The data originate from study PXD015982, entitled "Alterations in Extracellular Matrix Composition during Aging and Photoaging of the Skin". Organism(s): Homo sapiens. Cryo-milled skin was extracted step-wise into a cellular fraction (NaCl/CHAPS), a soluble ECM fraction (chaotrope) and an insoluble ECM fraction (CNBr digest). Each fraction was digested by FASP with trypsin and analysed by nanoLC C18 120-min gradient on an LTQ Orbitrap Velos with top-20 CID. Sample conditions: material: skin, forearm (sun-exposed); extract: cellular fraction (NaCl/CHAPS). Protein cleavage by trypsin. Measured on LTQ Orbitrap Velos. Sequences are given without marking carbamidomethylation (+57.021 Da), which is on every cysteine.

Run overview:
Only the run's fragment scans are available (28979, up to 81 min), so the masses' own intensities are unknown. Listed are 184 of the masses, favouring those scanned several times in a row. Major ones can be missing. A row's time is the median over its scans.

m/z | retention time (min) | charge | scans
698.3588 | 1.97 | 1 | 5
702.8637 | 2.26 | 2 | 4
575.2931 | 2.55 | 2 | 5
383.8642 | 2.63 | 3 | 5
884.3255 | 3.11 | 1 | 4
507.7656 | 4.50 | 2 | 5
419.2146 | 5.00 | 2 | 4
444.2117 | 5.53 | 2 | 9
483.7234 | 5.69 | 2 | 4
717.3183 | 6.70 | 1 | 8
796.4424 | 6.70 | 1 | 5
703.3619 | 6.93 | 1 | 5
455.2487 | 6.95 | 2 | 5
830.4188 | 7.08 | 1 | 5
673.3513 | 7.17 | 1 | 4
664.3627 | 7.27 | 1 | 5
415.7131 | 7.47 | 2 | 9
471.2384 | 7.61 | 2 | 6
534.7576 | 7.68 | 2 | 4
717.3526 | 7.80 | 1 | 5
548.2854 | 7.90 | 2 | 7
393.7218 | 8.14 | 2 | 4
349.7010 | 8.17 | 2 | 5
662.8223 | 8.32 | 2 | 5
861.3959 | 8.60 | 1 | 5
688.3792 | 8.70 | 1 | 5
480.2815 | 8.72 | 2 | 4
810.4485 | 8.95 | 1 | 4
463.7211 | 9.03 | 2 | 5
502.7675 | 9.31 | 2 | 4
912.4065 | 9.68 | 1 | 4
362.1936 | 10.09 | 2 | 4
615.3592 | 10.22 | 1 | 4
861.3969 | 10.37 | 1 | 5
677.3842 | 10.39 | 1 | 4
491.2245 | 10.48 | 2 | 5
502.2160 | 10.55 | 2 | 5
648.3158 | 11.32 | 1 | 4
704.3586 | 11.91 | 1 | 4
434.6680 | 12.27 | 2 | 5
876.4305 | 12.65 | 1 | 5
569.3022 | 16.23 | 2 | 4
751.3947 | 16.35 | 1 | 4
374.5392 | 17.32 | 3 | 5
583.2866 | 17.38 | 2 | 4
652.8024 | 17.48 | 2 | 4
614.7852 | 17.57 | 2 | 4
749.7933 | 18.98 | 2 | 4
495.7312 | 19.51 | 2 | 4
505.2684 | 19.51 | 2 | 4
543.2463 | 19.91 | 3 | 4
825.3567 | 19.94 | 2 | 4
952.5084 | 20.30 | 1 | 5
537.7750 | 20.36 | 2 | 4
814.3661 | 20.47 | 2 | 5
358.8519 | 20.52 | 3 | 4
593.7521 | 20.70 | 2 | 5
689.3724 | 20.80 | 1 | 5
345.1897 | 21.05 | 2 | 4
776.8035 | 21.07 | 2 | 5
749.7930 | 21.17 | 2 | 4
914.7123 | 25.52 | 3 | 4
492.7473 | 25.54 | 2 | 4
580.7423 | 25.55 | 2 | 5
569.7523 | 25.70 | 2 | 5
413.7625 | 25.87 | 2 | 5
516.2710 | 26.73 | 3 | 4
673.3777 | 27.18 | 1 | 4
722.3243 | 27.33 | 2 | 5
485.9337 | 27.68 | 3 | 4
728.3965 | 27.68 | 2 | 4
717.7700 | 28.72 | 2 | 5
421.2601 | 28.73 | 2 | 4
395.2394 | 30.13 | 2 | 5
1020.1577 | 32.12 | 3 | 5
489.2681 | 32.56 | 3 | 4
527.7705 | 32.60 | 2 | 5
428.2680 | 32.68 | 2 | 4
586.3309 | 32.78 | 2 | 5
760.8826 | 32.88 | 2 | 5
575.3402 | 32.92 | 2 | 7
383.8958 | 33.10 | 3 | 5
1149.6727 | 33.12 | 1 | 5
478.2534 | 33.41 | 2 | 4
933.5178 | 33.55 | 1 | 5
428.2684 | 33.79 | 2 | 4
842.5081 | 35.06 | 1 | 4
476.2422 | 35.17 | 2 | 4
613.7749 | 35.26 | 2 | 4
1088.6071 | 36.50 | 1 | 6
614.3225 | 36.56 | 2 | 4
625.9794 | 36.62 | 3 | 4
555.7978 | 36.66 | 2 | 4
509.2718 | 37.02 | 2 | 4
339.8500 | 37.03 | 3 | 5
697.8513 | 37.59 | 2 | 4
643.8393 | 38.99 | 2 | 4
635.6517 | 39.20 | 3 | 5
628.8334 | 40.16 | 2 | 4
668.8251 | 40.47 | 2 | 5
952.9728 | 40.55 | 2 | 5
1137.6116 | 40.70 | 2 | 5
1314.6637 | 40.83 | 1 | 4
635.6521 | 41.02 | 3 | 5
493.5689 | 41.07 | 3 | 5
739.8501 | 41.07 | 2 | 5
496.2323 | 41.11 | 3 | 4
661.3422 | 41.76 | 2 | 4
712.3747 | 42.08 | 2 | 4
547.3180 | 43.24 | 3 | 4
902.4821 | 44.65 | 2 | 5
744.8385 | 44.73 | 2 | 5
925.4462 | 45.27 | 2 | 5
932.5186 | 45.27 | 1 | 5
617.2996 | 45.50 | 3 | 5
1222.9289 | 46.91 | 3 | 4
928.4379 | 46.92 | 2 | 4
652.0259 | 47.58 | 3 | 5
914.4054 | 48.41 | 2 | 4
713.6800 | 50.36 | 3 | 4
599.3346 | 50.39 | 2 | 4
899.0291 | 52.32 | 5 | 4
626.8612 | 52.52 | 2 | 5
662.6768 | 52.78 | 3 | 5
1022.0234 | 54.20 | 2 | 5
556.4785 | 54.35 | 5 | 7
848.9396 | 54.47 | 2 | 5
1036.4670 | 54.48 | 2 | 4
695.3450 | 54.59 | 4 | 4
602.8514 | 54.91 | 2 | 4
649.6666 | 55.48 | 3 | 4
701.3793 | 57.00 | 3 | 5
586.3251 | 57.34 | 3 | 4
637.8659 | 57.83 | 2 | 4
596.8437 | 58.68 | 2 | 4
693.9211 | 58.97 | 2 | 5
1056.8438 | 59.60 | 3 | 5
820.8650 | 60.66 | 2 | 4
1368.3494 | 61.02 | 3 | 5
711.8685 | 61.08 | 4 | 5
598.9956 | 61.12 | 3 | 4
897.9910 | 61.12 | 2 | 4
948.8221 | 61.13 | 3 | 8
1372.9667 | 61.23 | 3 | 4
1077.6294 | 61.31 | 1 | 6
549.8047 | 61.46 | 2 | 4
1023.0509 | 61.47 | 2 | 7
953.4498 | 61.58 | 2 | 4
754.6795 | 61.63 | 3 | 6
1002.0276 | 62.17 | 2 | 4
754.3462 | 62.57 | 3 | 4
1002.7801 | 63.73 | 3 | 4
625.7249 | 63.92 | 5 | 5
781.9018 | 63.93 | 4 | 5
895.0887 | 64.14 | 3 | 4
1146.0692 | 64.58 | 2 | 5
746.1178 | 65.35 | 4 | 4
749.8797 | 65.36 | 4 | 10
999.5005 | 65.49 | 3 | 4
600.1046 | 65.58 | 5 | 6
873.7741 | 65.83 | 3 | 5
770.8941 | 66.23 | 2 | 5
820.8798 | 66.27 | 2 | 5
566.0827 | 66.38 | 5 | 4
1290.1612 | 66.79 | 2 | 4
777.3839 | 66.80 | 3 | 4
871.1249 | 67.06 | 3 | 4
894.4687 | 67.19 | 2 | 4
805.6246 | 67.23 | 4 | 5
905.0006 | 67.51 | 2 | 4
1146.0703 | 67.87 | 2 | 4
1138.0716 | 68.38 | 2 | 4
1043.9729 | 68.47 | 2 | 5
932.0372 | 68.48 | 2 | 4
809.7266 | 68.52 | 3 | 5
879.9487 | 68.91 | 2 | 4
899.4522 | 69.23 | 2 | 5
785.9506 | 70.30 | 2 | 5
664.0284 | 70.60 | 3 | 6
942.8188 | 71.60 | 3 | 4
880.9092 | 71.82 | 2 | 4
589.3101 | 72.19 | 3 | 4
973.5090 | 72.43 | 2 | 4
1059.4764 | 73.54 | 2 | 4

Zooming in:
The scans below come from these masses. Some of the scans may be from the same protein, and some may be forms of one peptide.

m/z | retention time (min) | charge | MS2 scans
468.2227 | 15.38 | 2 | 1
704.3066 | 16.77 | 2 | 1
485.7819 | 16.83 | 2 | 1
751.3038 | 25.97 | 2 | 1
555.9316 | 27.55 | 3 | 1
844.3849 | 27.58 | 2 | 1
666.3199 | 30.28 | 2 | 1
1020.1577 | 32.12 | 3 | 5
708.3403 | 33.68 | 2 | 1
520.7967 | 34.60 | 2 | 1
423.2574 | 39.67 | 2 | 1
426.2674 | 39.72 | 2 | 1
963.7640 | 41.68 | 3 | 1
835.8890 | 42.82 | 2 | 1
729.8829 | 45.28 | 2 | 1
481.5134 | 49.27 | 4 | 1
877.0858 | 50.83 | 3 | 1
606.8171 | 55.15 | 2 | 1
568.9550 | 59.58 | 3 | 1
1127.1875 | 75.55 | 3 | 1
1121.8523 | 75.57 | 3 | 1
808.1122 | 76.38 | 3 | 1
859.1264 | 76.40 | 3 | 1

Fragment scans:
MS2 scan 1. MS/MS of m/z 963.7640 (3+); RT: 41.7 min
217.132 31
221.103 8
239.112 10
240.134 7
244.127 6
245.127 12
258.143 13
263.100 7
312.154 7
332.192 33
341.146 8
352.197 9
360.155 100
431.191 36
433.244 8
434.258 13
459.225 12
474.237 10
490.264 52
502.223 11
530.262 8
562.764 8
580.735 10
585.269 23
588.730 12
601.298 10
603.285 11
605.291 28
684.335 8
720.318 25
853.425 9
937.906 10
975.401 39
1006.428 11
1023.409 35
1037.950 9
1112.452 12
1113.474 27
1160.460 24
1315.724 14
Peak annotations: 332.192 (y3 +GQK); 433.244 (y4 +T); 490.264 (y5 +G); 605.291 (y6 +D); 720.318 (y7 +D); 1023.409 (y10 +GMD); 1160.460 (y11 +H); 580.735 (y11++); 1037.950 (y20++); 459.225 (b4); 530.262 (b5 +A); 601.298 (b6 +A); 258.143 (y2-NH3); 684.335 (b7-H2O); 352.197 (int(TLH)); 360.155 (int(PFD)); 431.191 (int(PFDA))
Peptide: VPFDAATLHTSTAM[+15.9949]AAQHGMDDDGTGQK (prob. 0.90)
Protein: Gelsolin (GSN, P06396)

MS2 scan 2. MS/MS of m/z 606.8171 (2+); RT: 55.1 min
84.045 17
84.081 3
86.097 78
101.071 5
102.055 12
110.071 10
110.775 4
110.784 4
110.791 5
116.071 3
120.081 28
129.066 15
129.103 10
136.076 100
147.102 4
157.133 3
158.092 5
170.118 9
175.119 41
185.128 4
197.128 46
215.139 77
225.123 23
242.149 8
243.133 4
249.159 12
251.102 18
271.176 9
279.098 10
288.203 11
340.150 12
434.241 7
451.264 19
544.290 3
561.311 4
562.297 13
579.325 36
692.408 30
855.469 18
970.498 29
Peak annotations: 175.119 (y1 +R); 288.203 (y2 +L); 451.264 (y3 +Y); 579.325 (y4 +Q); 692.408 (y5 +I); 855.469 (y6 +Y); 970.498 (y7 +D); 243.133 (b2 +EI); 158.092 (y1-NH3); 271.176 (y2-NH3); 434.241 (y3-NH3); 561.311 (y4-H2O); 562.297 (y4-NH3); 225.123 (b2-H2O); 340.150 (b3-H2O); 102.055 (a1); 215.139 (a2); 242.149 (int(IQ)); 251.102 (int(DY-CO)); 279.098 (int(DY)); 84.045 (imm(E-H2O)); 86.097 (imm(L/I)); 101.071 (imm(Q)); 136.076 (imm(Y))
Peptide: EIDYIQYLR (prob. 0.99)
Protein: Olfactomedin-like protein 1 (OLFML1, Q6UWY5)

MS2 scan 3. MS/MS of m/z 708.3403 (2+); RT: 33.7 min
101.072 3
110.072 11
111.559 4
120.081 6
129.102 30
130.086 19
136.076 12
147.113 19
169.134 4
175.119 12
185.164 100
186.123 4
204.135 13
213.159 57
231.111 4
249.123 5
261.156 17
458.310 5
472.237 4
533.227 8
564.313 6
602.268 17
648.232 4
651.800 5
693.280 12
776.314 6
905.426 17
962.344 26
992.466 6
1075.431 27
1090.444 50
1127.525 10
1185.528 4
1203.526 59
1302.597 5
Peak annotations: 147.113 (y1 +K); 204.135 (y2 +G); 261.156 (y3 +G); 776.314 (y7); 1090.444 (y10 +GQE); 1203.526 (y11 +L); 602.268 (y11++); 1302.597 (y12 +V); 651.800 (y12++); 213.159 (b2 +IV); 992.466 (b9); 129.102 (y1-H2O); 130.086 (y1-NH3); 186.123 (y2-H2O); 185.164 (a2); 101.072 (imm(Q)); 136.076 (imm(Y))
Peptide: IVLGQEQDSYGGK + a sodium ion in place of a proton (+21.982 Da) (site open) (prob. 0.90)
Protein: Serum amyloid P-component (APCS, P02743)

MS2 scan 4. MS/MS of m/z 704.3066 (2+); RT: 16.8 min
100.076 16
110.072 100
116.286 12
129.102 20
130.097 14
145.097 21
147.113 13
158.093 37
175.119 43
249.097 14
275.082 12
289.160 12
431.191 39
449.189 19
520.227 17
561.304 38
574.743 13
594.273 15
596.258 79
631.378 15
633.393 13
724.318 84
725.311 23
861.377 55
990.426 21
Peak annotations: 175.119 (y1 +R); 289.160 (y3 +GG); 449.189 (y4 +C); 596.258 (y5 +F); 724.318 (y6 +Q); 861.377 (y7 +H); 431.191 (y7++); 990.426 (y8 +E); 574.743 (y10++ +GT); 158.093 (y1-NH3); 145.097 (a2); 275.082 (int(CGG)); 110.072 (imm(H))
Peptide: ATSGTEHQFCGGR (prob. 0.99)
Protein: Procollagen C-endopeptidase enhancer 1 (PCOLCE, Q15113)

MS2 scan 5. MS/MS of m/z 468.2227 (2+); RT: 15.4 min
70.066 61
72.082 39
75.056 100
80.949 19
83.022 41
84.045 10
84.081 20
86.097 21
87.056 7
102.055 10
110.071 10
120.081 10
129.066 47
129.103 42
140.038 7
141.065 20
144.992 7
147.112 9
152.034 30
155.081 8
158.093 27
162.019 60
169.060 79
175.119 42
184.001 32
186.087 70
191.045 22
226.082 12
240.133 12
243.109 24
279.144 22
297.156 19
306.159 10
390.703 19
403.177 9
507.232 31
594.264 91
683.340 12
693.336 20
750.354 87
Peak annotations: 175.119 (y1 +R); 306.159 (y2 +M); 507.232 (y4 +SN); 594.264 (y5 +S); 693.336 (y6 +V); 750.354 (y7 +G); 186.087 (b2 +GQ); 243.109 (b3 +G); 403.177 (y3-NH3); 169.060 (b2-NH3); 226.082 (b3-NH3); 158.093 (a2); 72.082 (imm(V)); 84.045 (imm(Q-NH3)); 87.056 (imm(N))
Peptide: GQGVSSNMR (prob. 0.99)
Protein: Isoform 5 of Dermokine (DMKN, Q6E0U4-5)

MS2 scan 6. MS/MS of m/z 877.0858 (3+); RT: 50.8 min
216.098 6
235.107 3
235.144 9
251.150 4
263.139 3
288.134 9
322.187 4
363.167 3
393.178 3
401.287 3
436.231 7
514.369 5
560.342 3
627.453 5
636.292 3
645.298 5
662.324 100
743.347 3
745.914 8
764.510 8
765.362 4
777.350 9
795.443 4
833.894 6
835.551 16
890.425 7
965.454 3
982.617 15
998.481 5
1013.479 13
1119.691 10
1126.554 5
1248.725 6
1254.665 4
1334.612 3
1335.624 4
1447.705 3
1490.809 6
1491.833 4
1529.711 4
Peak annotations: 322.187 (y2 +FR); 436.231 (y3 +N); 662.324 (y5 +PE); 777.350 (y6 +D); 1013.479 (y8 +HV); 1126.554 (y9 +L); 1254.665 (y10 +K); 1529.711 (y12 +CD); 765.362 (y12++); 833.894 (y13++ +H); 890.425 (y14++ +L); 998.481 (y16++ +SE); 393.178 (b4); 645.298 (y5-NH3); 288.134 (b3-H2O); 743.347 (b13-H2O++); 216.098 (int(SQ)); 235.107 (int(FS)); 251.150 (int(LH)); 363.167 (int(FSQ))
Peptide: GTFSQLSELHCDKLHVDPENFR (prob. 0.99)
Protein: Hemoglobin subunit delta (HBD, P02042) (or a close relative)
Probably co-isolated: YVGGQEHFAHLLILR (2+, m/z 876.98): 263.139 (b2); 401.287 (y3); 514.369 (y4); 627.453 (y5); 764.510 (y6); 835.551 (y7); 982.617 (y8); 1248.725 (y10)

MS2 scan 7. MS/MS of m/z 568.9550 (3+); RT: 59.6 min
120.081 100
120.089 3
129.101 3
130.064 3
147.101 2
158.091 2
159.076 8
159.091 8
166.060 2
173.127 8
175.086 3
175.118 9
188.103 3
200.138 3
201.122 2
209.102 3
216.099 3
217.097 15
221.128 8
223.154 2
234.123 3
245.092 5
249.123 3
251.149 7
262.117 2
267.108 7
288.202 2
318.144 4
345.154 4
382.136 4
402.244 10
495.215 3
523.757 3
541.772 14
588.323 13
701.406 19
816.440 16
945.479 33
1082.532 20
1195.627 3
Peak annotations: 175.118 (y1 +R); 288.202 (y2 +I); 402.244 (y3 +N); 588.323 (y4 +W); 701.406 (y5 +I); 816.440 (y6 +D); 945.479 (y7 +E); 1082.532 (y8 +H); 541.772 (y8++); 1195.627 (y9 +I); 262.117 (b2 +FN); 158.091 (y1-NH3); 245.092 (b2-NH3); 345.154 (b3-H2O); 234.123 (a2); 188.103 (int(NT-CO)); 216.099 (int(NT)); 221.128 (int(TF-CO)); 223.154 (int(IH-CO)); 249.123 (int(TF)); 251.149 (int(IH)); 267.108 (int(HE)); 382.136 (int(HED)); 495.215 (int(IHED)); 120.081 (imm(F)); 159.091 (imm(W))
Peptide: FNTFIHEDIWNIR (prob. 0.99)
Protein: Ribonuclease 4 (RNASE4, P34096)

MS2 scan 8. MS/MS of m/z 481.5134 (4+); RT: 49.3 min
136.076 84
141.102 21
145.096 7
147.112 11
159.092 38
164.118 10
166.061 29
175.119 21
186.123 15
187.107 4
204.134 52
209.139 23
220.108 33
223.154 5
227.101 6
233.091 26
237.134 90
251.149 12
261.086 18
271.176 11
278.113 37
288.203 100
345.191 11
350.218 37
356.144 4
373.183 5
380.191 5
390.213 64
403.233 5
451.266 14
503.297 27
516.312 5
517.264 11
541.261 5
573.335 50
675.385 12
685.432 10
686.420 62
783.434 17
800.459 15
Peak annotations: 175.119 (y1 +R); 288.203 (y2 +L); 403.233 (y3 +D); 516.312 (y4 +L); 573.335 (y5 +G); 686.420 (y6 +L); 800.459 (y7 +N); 271.176 (y2-NH3); 783.434 (y7-NH3); 345.191 (a3); 136.076 (imm(Y))
Peptide: QIMRTAMKYNLGLDLR (prob. 0.99)
Protein: Glutamate dehydrogenase 1, mitochondrial (GLUD1, P00367)

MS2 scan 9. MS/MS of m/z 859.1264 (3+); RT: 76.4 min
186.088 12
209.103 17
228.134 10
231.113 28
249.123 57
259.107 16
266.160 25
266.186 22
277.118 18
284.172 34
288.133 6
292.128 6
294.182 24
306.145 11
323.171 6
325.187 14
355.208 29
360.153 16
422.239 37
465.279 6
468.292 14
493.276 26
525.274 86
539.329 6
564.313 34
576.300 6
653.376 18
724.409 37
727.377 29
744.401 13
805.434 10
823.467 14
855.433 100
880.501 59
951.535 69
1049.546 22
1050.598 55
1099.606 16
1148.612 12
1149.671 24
Peak annotations: 284.172 (y2 +HK); 355.208 (y3 +A); 468.292 (y4 +L); 539.329 (y5 +A); 653.376 (y6 +N); 724.409 (y7 +A); 880.501 (y9 +GV); 951.535 (y10 +A); 1050.598 (y11 +V); 1149.671 (y12 +V); 1148.612 (y22++); 277.118 (b2 +EF); 266.160 (y2-H2O); 259.107 (b2-H2O); 360.153 (b3-H2O); 249.123 (a2); 186.088 (int(AN)); 209.103 (int(AH)); 228.134 (int(VAG)); 292.128 (int(YQ)); 306.145 (int(AAY))
Peptide: EFTPQMQAAYQKVVAGVANALAHK at M+3 (prob. 0.90)
Protein: Hemoglobin subunit delta (HBD, P02042) (or a close relative)

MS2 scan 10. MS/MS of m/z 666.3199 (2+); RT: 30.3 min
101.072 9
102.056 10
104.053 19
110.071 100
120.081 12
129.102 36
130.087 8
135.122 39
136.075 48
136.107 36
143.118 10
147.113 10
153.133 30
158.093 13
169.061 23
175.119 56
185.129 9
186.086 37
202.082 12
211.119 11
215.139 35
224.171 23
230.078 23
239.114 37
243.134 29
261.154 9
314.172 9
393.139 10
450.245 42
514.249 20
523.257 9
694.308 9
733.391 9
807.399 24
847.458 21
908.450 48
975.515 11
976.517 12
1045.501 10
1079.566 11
Peak annotations: 175.119 (y1 +R); 450.245 (y3 +FQ); 694.308 (y5 +ED); 807.399 (y6 +L); 908.450 (y7 +T); 1045.501 (y8 +H); 523.257 (y8++); 186.086 (b2 +GQ); 514.249 (y8-H2O++); 169.061 (b2-NH3); 158.093 (a2); 211.119 (int(TH-CO)); 215.139 (int(TL)); 239.114 (int(TH)); 243.134 (int(LE)); 101.072 (imm(Q)); 102.056 (imm(E)); 110.071 (imm(H)); 120.081 (imm(F))
Peptide: GQTHTLEDFQR (prob. 0.99)
Protein: 3-hydroxyacyl-CoA dehydrogenase type-2 (HSD17B10, Q99714)

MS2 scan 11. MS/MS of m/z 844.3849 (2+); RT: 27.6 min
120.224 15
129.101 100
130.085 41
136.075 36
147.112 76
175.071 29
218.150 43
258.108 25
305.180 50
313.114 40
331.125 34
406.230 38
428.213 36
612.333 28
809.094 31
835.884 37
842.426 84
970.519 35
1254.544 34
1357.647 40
Peak annotations: 147.112 (y1 +K); 218.150 (y2 +A); 305.180 (y3 +S); 406.230 (y4 +T); 842.426 (y8); 970.519 (y9 +K); 1357.647 (y12 +EEE); 331.125 (b3 +DSQ); 129.101 (y1-H2O); 130.085 (y1-NH3); 313.114 (b3-H2O); 175.071 (a2); 258.108 (int(QE))
Peptide: DSQEEEKTEALTSAK with a sodium ion in place of a proton (+21.982 Da); the site is not settled (prob. 0.90)
Protein: Gelsolin (GSN, P06396)

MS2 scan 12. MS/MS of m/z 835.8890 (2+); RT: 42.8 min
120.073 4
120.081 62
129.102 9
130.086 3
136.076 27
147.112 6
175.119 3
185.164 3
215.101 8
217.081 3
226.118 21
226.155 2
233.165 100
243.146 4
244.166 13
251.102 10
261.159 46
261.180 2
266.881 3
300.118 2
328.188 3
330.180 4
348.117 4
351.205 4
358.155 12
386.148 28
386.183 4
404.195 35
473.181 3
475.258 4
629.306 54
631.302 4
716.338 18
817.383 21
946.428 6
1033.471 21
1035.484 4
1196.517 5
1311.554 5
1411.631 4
Peak annotations: 147.112 (y1 +K); 244.166 (y2 +P); 404.195 (y3 +C); 629.306 (y5 +PQ); 716.338 (y6 +S); 817.383 (y7 +T); 946.428 (y8 +E); 1033.471 (y9 +S); 1196.517 (y10 +Y); 1311.554 (y11 +D); 261.159 (b2 +FI); 475.258 (b4 +VD); 129.102 (y1-H2O); 130.086 (y1-NH3); 226.155 (y2-H2O); 386.183 (y3-H2O); 243.146 (b2-H2O); 233.165 (a2); 215.101 (int(VD)); 217.081 (int(SE)); 226.118 (int(PQ)); 251.102 (int(YS)); 328.188 (int(IVD)); 386.148 (int(PQC)); 473.181 (int(SPQC)); 120.081 (imm(F)); 136.076 (imm(Y))
Peptide: FIVDYSETSPQCPK (prob. 0.99)
Protein: C-C motif chemokine 18 (CCL18, P55774)

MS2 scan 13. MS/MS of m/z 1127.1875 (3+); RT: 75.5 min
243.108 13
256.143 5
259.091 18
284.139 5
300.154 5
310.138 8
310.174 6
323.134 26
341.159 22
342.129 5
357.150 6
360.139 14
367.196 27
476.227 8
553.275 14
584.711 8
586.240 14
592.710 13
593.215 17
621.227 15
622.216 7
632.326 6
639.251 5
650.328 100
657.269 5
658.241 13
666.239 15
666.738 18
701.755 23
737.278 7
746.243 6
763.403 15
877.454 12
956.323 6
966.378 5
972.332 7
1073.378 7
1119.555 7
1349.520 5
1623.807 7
Peak annotations: 310.174 (y2 +YK); 367.196 (y3 +G); 553.275 (y4 +W); 650.328 (y5 +P); 763.403 (y6 +L); 877.454 (y7 +N); 1119.555 (y9 +NQ); 1623.807 (y13); 746.243 (b6); 972.332 (b8 +PE); 1073.378 (b9 +T); 300.154 (int(AID)); 341.159 (int(PWG)); 342.129 (int(DPE)); 357.150 (int(NQN)); 360.139 (int(ETE)); 657.269 (int(PETEEA))
Peptide: QP[+15.9949]NCDDPETEEAALVAIDYINQNLPWGYK (prob. 0.25); QPNCDDP[+15.9949]ETEEAALVAIDYINQNLPWGYK (prob. 0.10); none of these (prob. 0.65)
The site of the modification is ambiguous.
Protein: Alpha-2-HS-glycoprotein (AHSG, P02765), if the peptide is right

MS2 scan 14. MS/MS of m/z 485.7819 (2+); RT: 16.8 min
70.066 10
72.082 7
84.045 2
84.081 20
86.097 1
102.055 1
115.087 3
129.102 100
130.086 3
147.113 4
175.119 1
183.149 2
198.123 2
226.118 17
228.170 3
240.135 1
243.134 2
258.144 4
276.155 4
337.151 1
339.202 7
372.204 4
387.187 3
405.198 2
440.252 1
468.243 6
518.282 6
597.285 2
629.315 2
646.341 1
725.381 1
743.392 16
Peak annotations: 147.113 (y1 +K); 276.155 (y2 +E); 405.198 (y3 +E); 518.282 (y4 +L); 646.341 (y5 +Q); 743.392 (y6 +P); 372.204 (y6++); 228.170 (b2 +VK); 129.102 (y1-H2O); 130.086 (y1-NH3); 258.144 (y2-H2O); 387.187 (y3-H2O); 629.315 (y5-NH3); 725.381 (y6-H2O); 339.202 (b6-H2O++); 468.243 (int(PQLE)); 597.285 (int(PQLEE)); 70.066 (imm(P)); 72.082 (imm(V)); 84.045 (imm(E-H2O)); 84.081 (imm(K-NH3)); 86.097 (imm(L/I)); 102.055 (imm(E))
Peptide: VKPQLEEK (prob. 0.99)
Protein: Cystatin-A (CSTA, P01040)

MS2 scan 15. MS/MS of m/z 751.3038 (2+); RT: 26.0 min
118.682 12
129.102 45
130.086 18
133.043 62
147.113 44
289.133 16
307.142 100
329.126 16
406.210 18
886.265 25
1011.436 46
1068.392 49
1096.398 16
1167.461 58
Peak annotations: 147.113 (y1 +K); 307.142 (y2 +C); 406.210 (y3 +V); 1011.436 (y10); 886.265 (b9); 1096.398 (b11 +PL); 129.102 (y1-H2O); 130.086 (y1-NH3); 289.133 (y2-H2O); 133.043 (imm(C(cam)))
Peptide: DSCQGDSGGPLVCK + a sodium ion in place of a proton (+21.982 Da) (site open) (prob. 0.40); none of these (prob. 0.60)
Protein: Tryptase beta-2 (TPSB2, P20231) (or a close relative), if the peptide is right

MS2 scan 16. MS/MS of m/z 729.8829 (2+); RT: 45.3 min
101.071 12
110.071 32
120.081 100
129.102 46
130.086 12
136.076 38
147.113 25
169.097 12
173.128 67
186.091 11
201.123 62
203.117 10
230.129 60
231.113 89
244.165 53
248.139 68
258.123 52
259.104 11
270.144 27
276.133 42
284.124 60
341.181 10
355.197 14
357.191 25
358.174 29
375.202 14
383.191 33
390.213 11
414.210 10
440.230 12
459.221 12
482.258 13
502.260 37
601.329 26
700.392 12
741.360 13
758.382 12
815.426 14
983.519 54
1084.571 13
Peak annotations: 147.113 (y1 +K); 244.165 (y2 +P); 502.260 (y5 +SGN); 601.329 (y6 +V); 700.392 (y7 +V); 815.426 (y8 +D); 983.519 (y10 +PA); 1084.571 (y11 +T); 276.133 (b2 +QF); 375.202 (b3 +V); 129.102 (y1-H2O); 130.086 (y1-NH3); 341.181 (y3-NH3); 258.123 (b2-H2O); 259.104 (b2-NH3); 357.191 (b3-H2O); 358.174 (b3-NH3); 459.221 (b4-NH3); 741.360 (b7-H2O); 101.071 (a1); 248.139 (a2); 169.097 (int(PA)); 173.128 (int(VT-CO)); 201.123 (int(VT)); 270.144 (int(TPA)); 284.124 (int(PAD)); 383.191 (int(PADV)); 482.258 (int(PADVV)); 120.081 (imm(F))
Peptide: QFVTPADVVSGNPK (prob. 0.99)
Protein: Plastin-3 (PLS3, P13797) (or a close relative)

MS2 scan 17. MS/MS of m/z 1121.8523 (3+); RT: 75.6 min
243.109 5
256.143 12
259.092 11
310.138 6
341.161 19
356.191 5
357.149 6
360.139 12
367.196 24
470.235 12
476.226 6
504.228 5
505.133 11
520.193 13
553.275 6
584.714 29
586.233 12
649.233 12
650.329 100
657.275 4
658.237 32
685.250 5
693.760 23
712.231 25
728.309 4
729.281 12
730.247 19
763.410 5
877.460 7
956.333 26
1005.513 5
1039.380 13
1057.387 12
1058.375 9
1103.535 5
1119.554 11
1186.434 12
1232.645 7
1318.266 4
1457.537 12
Peak annotations: 367.196 (y3 +GYK); 553.275 (y4 +W); 650.329 (y5 +P); 763.410 (y6 +L); 877.460 (y7 +N); 1005.513 (y8 +Q); 1119.554 (y9 +N); 1232.645 (y10 +I); 730.247 (b6); 956.333 (b8 +PE); 1057.387 (b9 +T); 1186.434 (b10 +E); 1457.537 (b13 +EAA); 712.231 (b6-H2O); 1039.380 (b9-H2O); 243.109 (int(NQ)); 259.092 (int(EE)); 341.161 (int(PWG)); 356.191 (int(INQ)); 357.149 (int(NQN)); 360.139 (int(ETE)); 470.235 (int(INQN)); 505.133 (int(NCDD)); 586.233 (int(PETEE)); 657.275 (int(PETEEA))
Peptide: QPNCDDPETEEAALVAIDYINQNLPWGYK (prob. 0.85); none of these (prob. 0.15)
Protein: Alpha-2-HS-glycoprotein (AHSG, P02765)

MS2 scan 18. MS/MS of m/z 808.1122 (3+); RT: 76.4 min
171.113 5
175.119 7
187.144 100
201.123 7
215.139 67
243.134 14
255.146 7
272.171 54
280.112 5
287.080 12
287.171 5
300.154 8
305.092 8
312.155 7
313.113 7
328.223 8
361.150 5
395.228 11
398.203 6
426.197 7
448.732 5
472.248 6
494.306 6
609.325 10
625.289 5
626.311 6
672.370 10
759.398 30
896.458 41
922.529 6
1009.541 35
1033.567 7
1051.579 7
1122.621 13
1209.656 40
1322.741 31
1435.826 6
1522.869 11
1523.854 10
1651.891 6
Peak annotations: 175.119 (y1 +R); 272.171 (y2 +P); 472.248 (y4 +AE); 672.370 (y6 +SL); 759.398 (y7 +S); 896.458 (y8 +H); 448.732 (y8++); 1009.541 (y9 +I); 1122.621 (y10 +I); 1209.656 (y11 +S); 1322.741 (y12 +I); 1435.826 (y13 +I); 1522.869 (y14 +S); 1651.891 (y15 +E); 215.139 (b2 +TL); 328.223 (b3 +L); 255.146 (y2-NH3); 187.144 (a2); 171.113 (int(GL)); 201.123 (int(SI)); 243.134 (int(LE)); 300.154 (int(LEG))
Peptide: TLLEGSGLESIISIIHSSLAEPR (prob. 0.99)
Protein: Fatty acid synthase (FASN, P49327)

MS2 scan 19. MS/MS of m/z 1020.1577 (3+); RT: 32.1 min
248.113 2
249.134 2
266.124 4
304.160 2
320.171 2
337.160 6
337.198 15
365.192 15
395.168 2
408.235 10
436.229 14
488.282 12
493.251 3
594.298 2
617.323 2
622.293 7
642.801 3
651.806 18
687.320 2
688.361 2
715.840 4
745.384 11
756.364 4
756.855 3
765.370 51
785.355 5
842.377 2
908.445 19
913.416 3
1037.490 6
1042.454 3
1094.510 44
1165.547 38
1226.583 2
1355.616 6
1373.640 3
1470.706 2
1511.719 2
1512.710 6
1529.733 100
Peak annotations: none
Peptide: not identified

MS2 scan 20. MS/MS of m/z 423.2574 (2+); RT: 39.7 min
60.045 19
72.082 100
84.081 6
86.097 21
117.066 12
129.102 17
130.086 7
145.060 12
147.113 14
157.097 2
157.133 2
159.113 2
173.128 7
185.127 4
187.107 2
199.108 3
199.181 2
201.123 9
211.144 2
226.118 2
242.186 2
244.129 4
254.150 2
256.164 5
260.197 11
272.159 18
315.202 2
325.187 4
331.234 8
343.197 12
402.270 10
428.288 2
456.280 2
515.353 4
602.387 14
Peak annotations: 147.113 (y1 +K); 260.197 (y2 +L); 331.234 (y3 +A); 402.270 (y4 +A); 515.353 (y5 +L); 602.387 (y6 +S); 145.060 (b2 +SG); 244.129 (b3 +V); 129.102 (y1-H2O); 130.086 (y1-NH3); 242.186 (y2-H2O); 226.118 (b3-H2O); 60.045 (a1); 117.066 (a2); 157.097 (int(GV)); 157.133 (int(LA-CO)); 159.113 (int(VS-CO)); 173.128 (int(SL-CO)); 185.127 (int(LA)); 187.107 (int(VS)); 201.123 (int(SL)); 254.150 (int(SLA-H2O)); 256.164 (int(LAA)); 272.159 (int(SLA)); 343.197 (int(SLAA)); 72.082 (imm(V)); 84.081 (imm(K-NH3)); 86.097 (imm(L/I))
Peptide: SGVSLAALK (prob. 0.99)
Protein: Histone H1.4 (H1-4, P10412) (or a close relative)

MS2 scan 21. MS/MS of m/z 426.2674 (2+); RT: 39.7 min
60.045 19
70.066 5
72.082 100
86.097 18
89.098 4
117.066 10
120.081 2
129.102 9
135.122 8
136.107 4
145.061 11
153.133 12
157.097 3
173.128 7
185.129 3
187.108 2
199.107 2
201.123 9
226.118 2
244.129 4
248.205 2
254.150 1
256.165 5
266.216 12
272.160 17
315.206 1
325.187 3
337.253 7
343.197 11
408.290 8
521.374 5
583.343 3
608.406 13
Compared with scan 20, the neutral mass is about 6.02 Da heavier. Shared peaks include scan 20's b2 and b3. Shifted by that mass: scan 20's y1 to 153.133, y2 to 266.216, y3 to 337.253, y4 to 408.290, y5 to 521.374.
Peak annotations: 153.133 (y1 +K[+6.0201]); 266.216 (y2 +L); 337.253 (y3 +A); 408.290 (y4 +A); 521.374 (y5 +L); 608.406 (y6 +S); 145.061 (b2 +SG); 244.129 (b3 +V); 135.122 (y1-H2O); 136.107 (y1-NH3); 248.205 (y2-H2O); 226.118 (b3-H2O); 60.045 (a1); 117.066 (a2); 129.102 (int(GV-CO)); 157.097 (int(GV)); 173.128 (int(SL-CO)); 185.129 (int(LA)); 187.108 (int(VS)); 201.123 (int(SL)); 254.150 (int(SLA-H2O)); 256.165 (int(LAA)); 272.160 (int(SLA)); 343.197 (int(SLAA)); 72.082 (imm(V)); 86.097 (imm(L/I))
Peptide: SGVSLAALK[+6.0201] (prob. 0.99)
Protein: Histone H1.4 (H1-4, P10412) (or a close relative)

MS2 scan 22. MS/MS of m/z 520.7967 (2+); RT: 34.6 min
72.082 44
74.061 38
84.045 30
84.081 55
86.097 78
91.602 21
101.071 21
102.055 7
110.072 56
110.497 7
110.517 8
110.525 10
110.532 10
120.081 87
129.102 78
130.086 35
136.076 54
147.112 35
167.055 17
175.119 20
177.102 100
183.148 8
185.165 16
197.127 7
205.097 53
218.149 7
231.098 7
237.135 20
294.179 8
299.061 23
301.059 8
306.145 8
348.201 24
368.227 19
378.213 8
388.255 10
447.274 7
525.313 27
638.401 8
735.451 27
Peak annotations: 147.112 (y1 +K); 218.149 (y2 +A); 388.255 (y4 +VA); 525.313 (y5 +H); 638.401 (y6 +L); 735.451 (y7 +P); 368.227 (y7++); 205.097 (b2 +GF); 306.145 (b3 +T); 129.102 (y1-H2O); 130.086 (y1-NH3); 177.102 (a2); 237.135 (int(HV)); 348.201 (int(PLH)); 72.082 (imm(V)); 74.061 (imm(T)); 84.081 (imm(K-NH3)); 86.097 (imm(L/I)); 110.072 (imm(H)); 120.081 (imm(F))
Peptide: GFTPLHVAAK (prob. 0.99)
Protein: Ankyrin-1 (ANK1, P16157) (or a close relative)

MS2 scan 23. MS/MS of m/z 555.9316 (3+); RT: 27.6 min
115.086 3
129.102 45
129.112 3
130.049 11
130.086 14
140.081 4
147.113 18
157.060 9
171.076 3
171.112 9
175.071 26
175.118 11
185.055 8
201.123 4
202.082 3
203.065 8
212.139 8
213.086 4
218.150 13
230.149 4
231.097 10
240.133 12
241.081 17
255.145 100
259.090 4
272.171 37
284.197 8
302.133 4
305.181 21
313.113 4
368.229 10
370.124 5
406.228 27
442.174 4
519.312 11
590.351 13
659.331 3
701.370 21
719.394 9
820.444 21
Against scan 11, the neutral mass is about 21.98 Da lighter. Recurring here: scan 11's y1, y2, y3 and y4. Moved by the same mass: scan 11's y8 to 820.444.
Peak annotations: 147.113 (y1 +K); 218.150 (y2 +A); 305.181 (y3 +S); 406.228 (y4 +T); 519.312 (y5 +L); 590.351 (y6 +A); 719.394 (y7 +E); 820.444 (y8 +T); 203.065 (b2 +DS); 129.102 (y1-H2O); 130.086 (y1-NH3); 201.123 (y2-NH3); 659.331 (y12-H2O++); 185.055 (b2-H2O); 313.113 (b3-H2O); 175.071 (a2); 212.139 (int(KT-H2O)); 213.086 (int(TE-H2O)); 230.149 (int(KT)); 231.097 (int(TE)); 241.081 (int(EE-H2O)); 259.090 (int(EE)); 302.133 (int(TEA))
Peptide: DSQEEEKTEALTSAK (prob. 0.99)
Protein: Gelsolin (GSN, P06396)

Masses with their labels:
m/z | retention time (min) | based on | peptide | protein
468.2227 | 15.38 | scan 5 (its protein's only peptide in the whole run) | GQGVSSNMR | DMKN (rests on one peptide)
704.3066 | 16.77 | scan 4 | ATSGTEHQFCGGR | PCOLCE
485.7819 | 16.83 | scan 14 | VKPQLEEK | CSTA
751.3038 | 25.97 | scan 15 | DSCQGDSGGPLVCK with a sodium ion in place of a proton (+21.982 Da) (unlocalised) (only a guess) | TPSB2 (or a close relative), if the peptide is right
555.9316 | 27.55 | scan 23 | DSQEEEKTEALTSAK | GSN
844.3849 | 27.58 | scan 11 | DSQEEEKTEALTSAK with a sodium ion in place of a proton (+21.982 Da) (unlocalised) | GSN
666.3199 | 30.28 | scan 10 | GQTHTLEDFQR | HSD17B10
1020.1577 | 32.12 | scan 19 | no label | -
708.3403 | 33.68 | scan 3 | IVLGQEQDSYGGK, carrying a sodium ion in place of a proton (+21.982 Da) at an undetermined site | APCS
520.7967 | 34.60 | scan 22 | GFTPLHVAAK | ANK1 (or a close relative)
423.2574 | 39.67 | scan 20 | SGVSLAALK | H1-4 (or a close relative)
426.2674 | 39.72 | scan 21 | SGVSLAALK[+6.0201] | H1-4 (or a close relative)
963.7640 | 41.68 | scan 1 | VPFDAATLHTSTAM[+15.9949]AAQHGMDDDGTGQK | GSN
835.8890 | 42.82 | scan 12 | FIVDYSETSPQCPK | CCL18
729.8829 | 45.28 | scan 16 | QFVTPADVVSGNPK | PLS3 (or a close relative)
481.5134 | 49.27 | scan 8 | QIMRTAMKYNLGLDLR | GLUD1
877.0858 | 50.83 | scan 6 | GTFSQLSELHCDKLHVDPENFR | HBD (or a close relative)
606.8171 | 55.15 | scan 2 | EIDYIQYLR | OLFML1
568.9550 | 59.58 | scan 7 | FNTFIHEDIWNIR | RNASE4
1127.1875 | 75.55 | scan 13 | QP[+15.9949]NCDDPETEEAALVAIDYINQNLPWGYK (only a guess) | AHSG, if the peptide is right
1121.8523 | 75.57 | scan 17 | QPNCDDPETEEAALVAIDYINQNLPWGYK | AHSG
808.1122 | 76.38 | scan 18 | TLLEGSGLESIISIIHSSLAEPR | FASN
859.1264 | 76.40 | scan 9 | EFTPQMQAAYQKVVAGVANALAHK at M+3 | HBD (or a close relative)

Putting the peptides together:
- Scans 1, 11 and 23: 2 peptides of Gelsolin (GSN, P06396). These scans cover residues 420-447 and 714-728 of its 782 residues.
- Scans 6 and 9: 2 peptides of Hemoglobin subunit delta (HBD, P02042). These scans cover residues 84-105 and 122-145 of its 147 residues.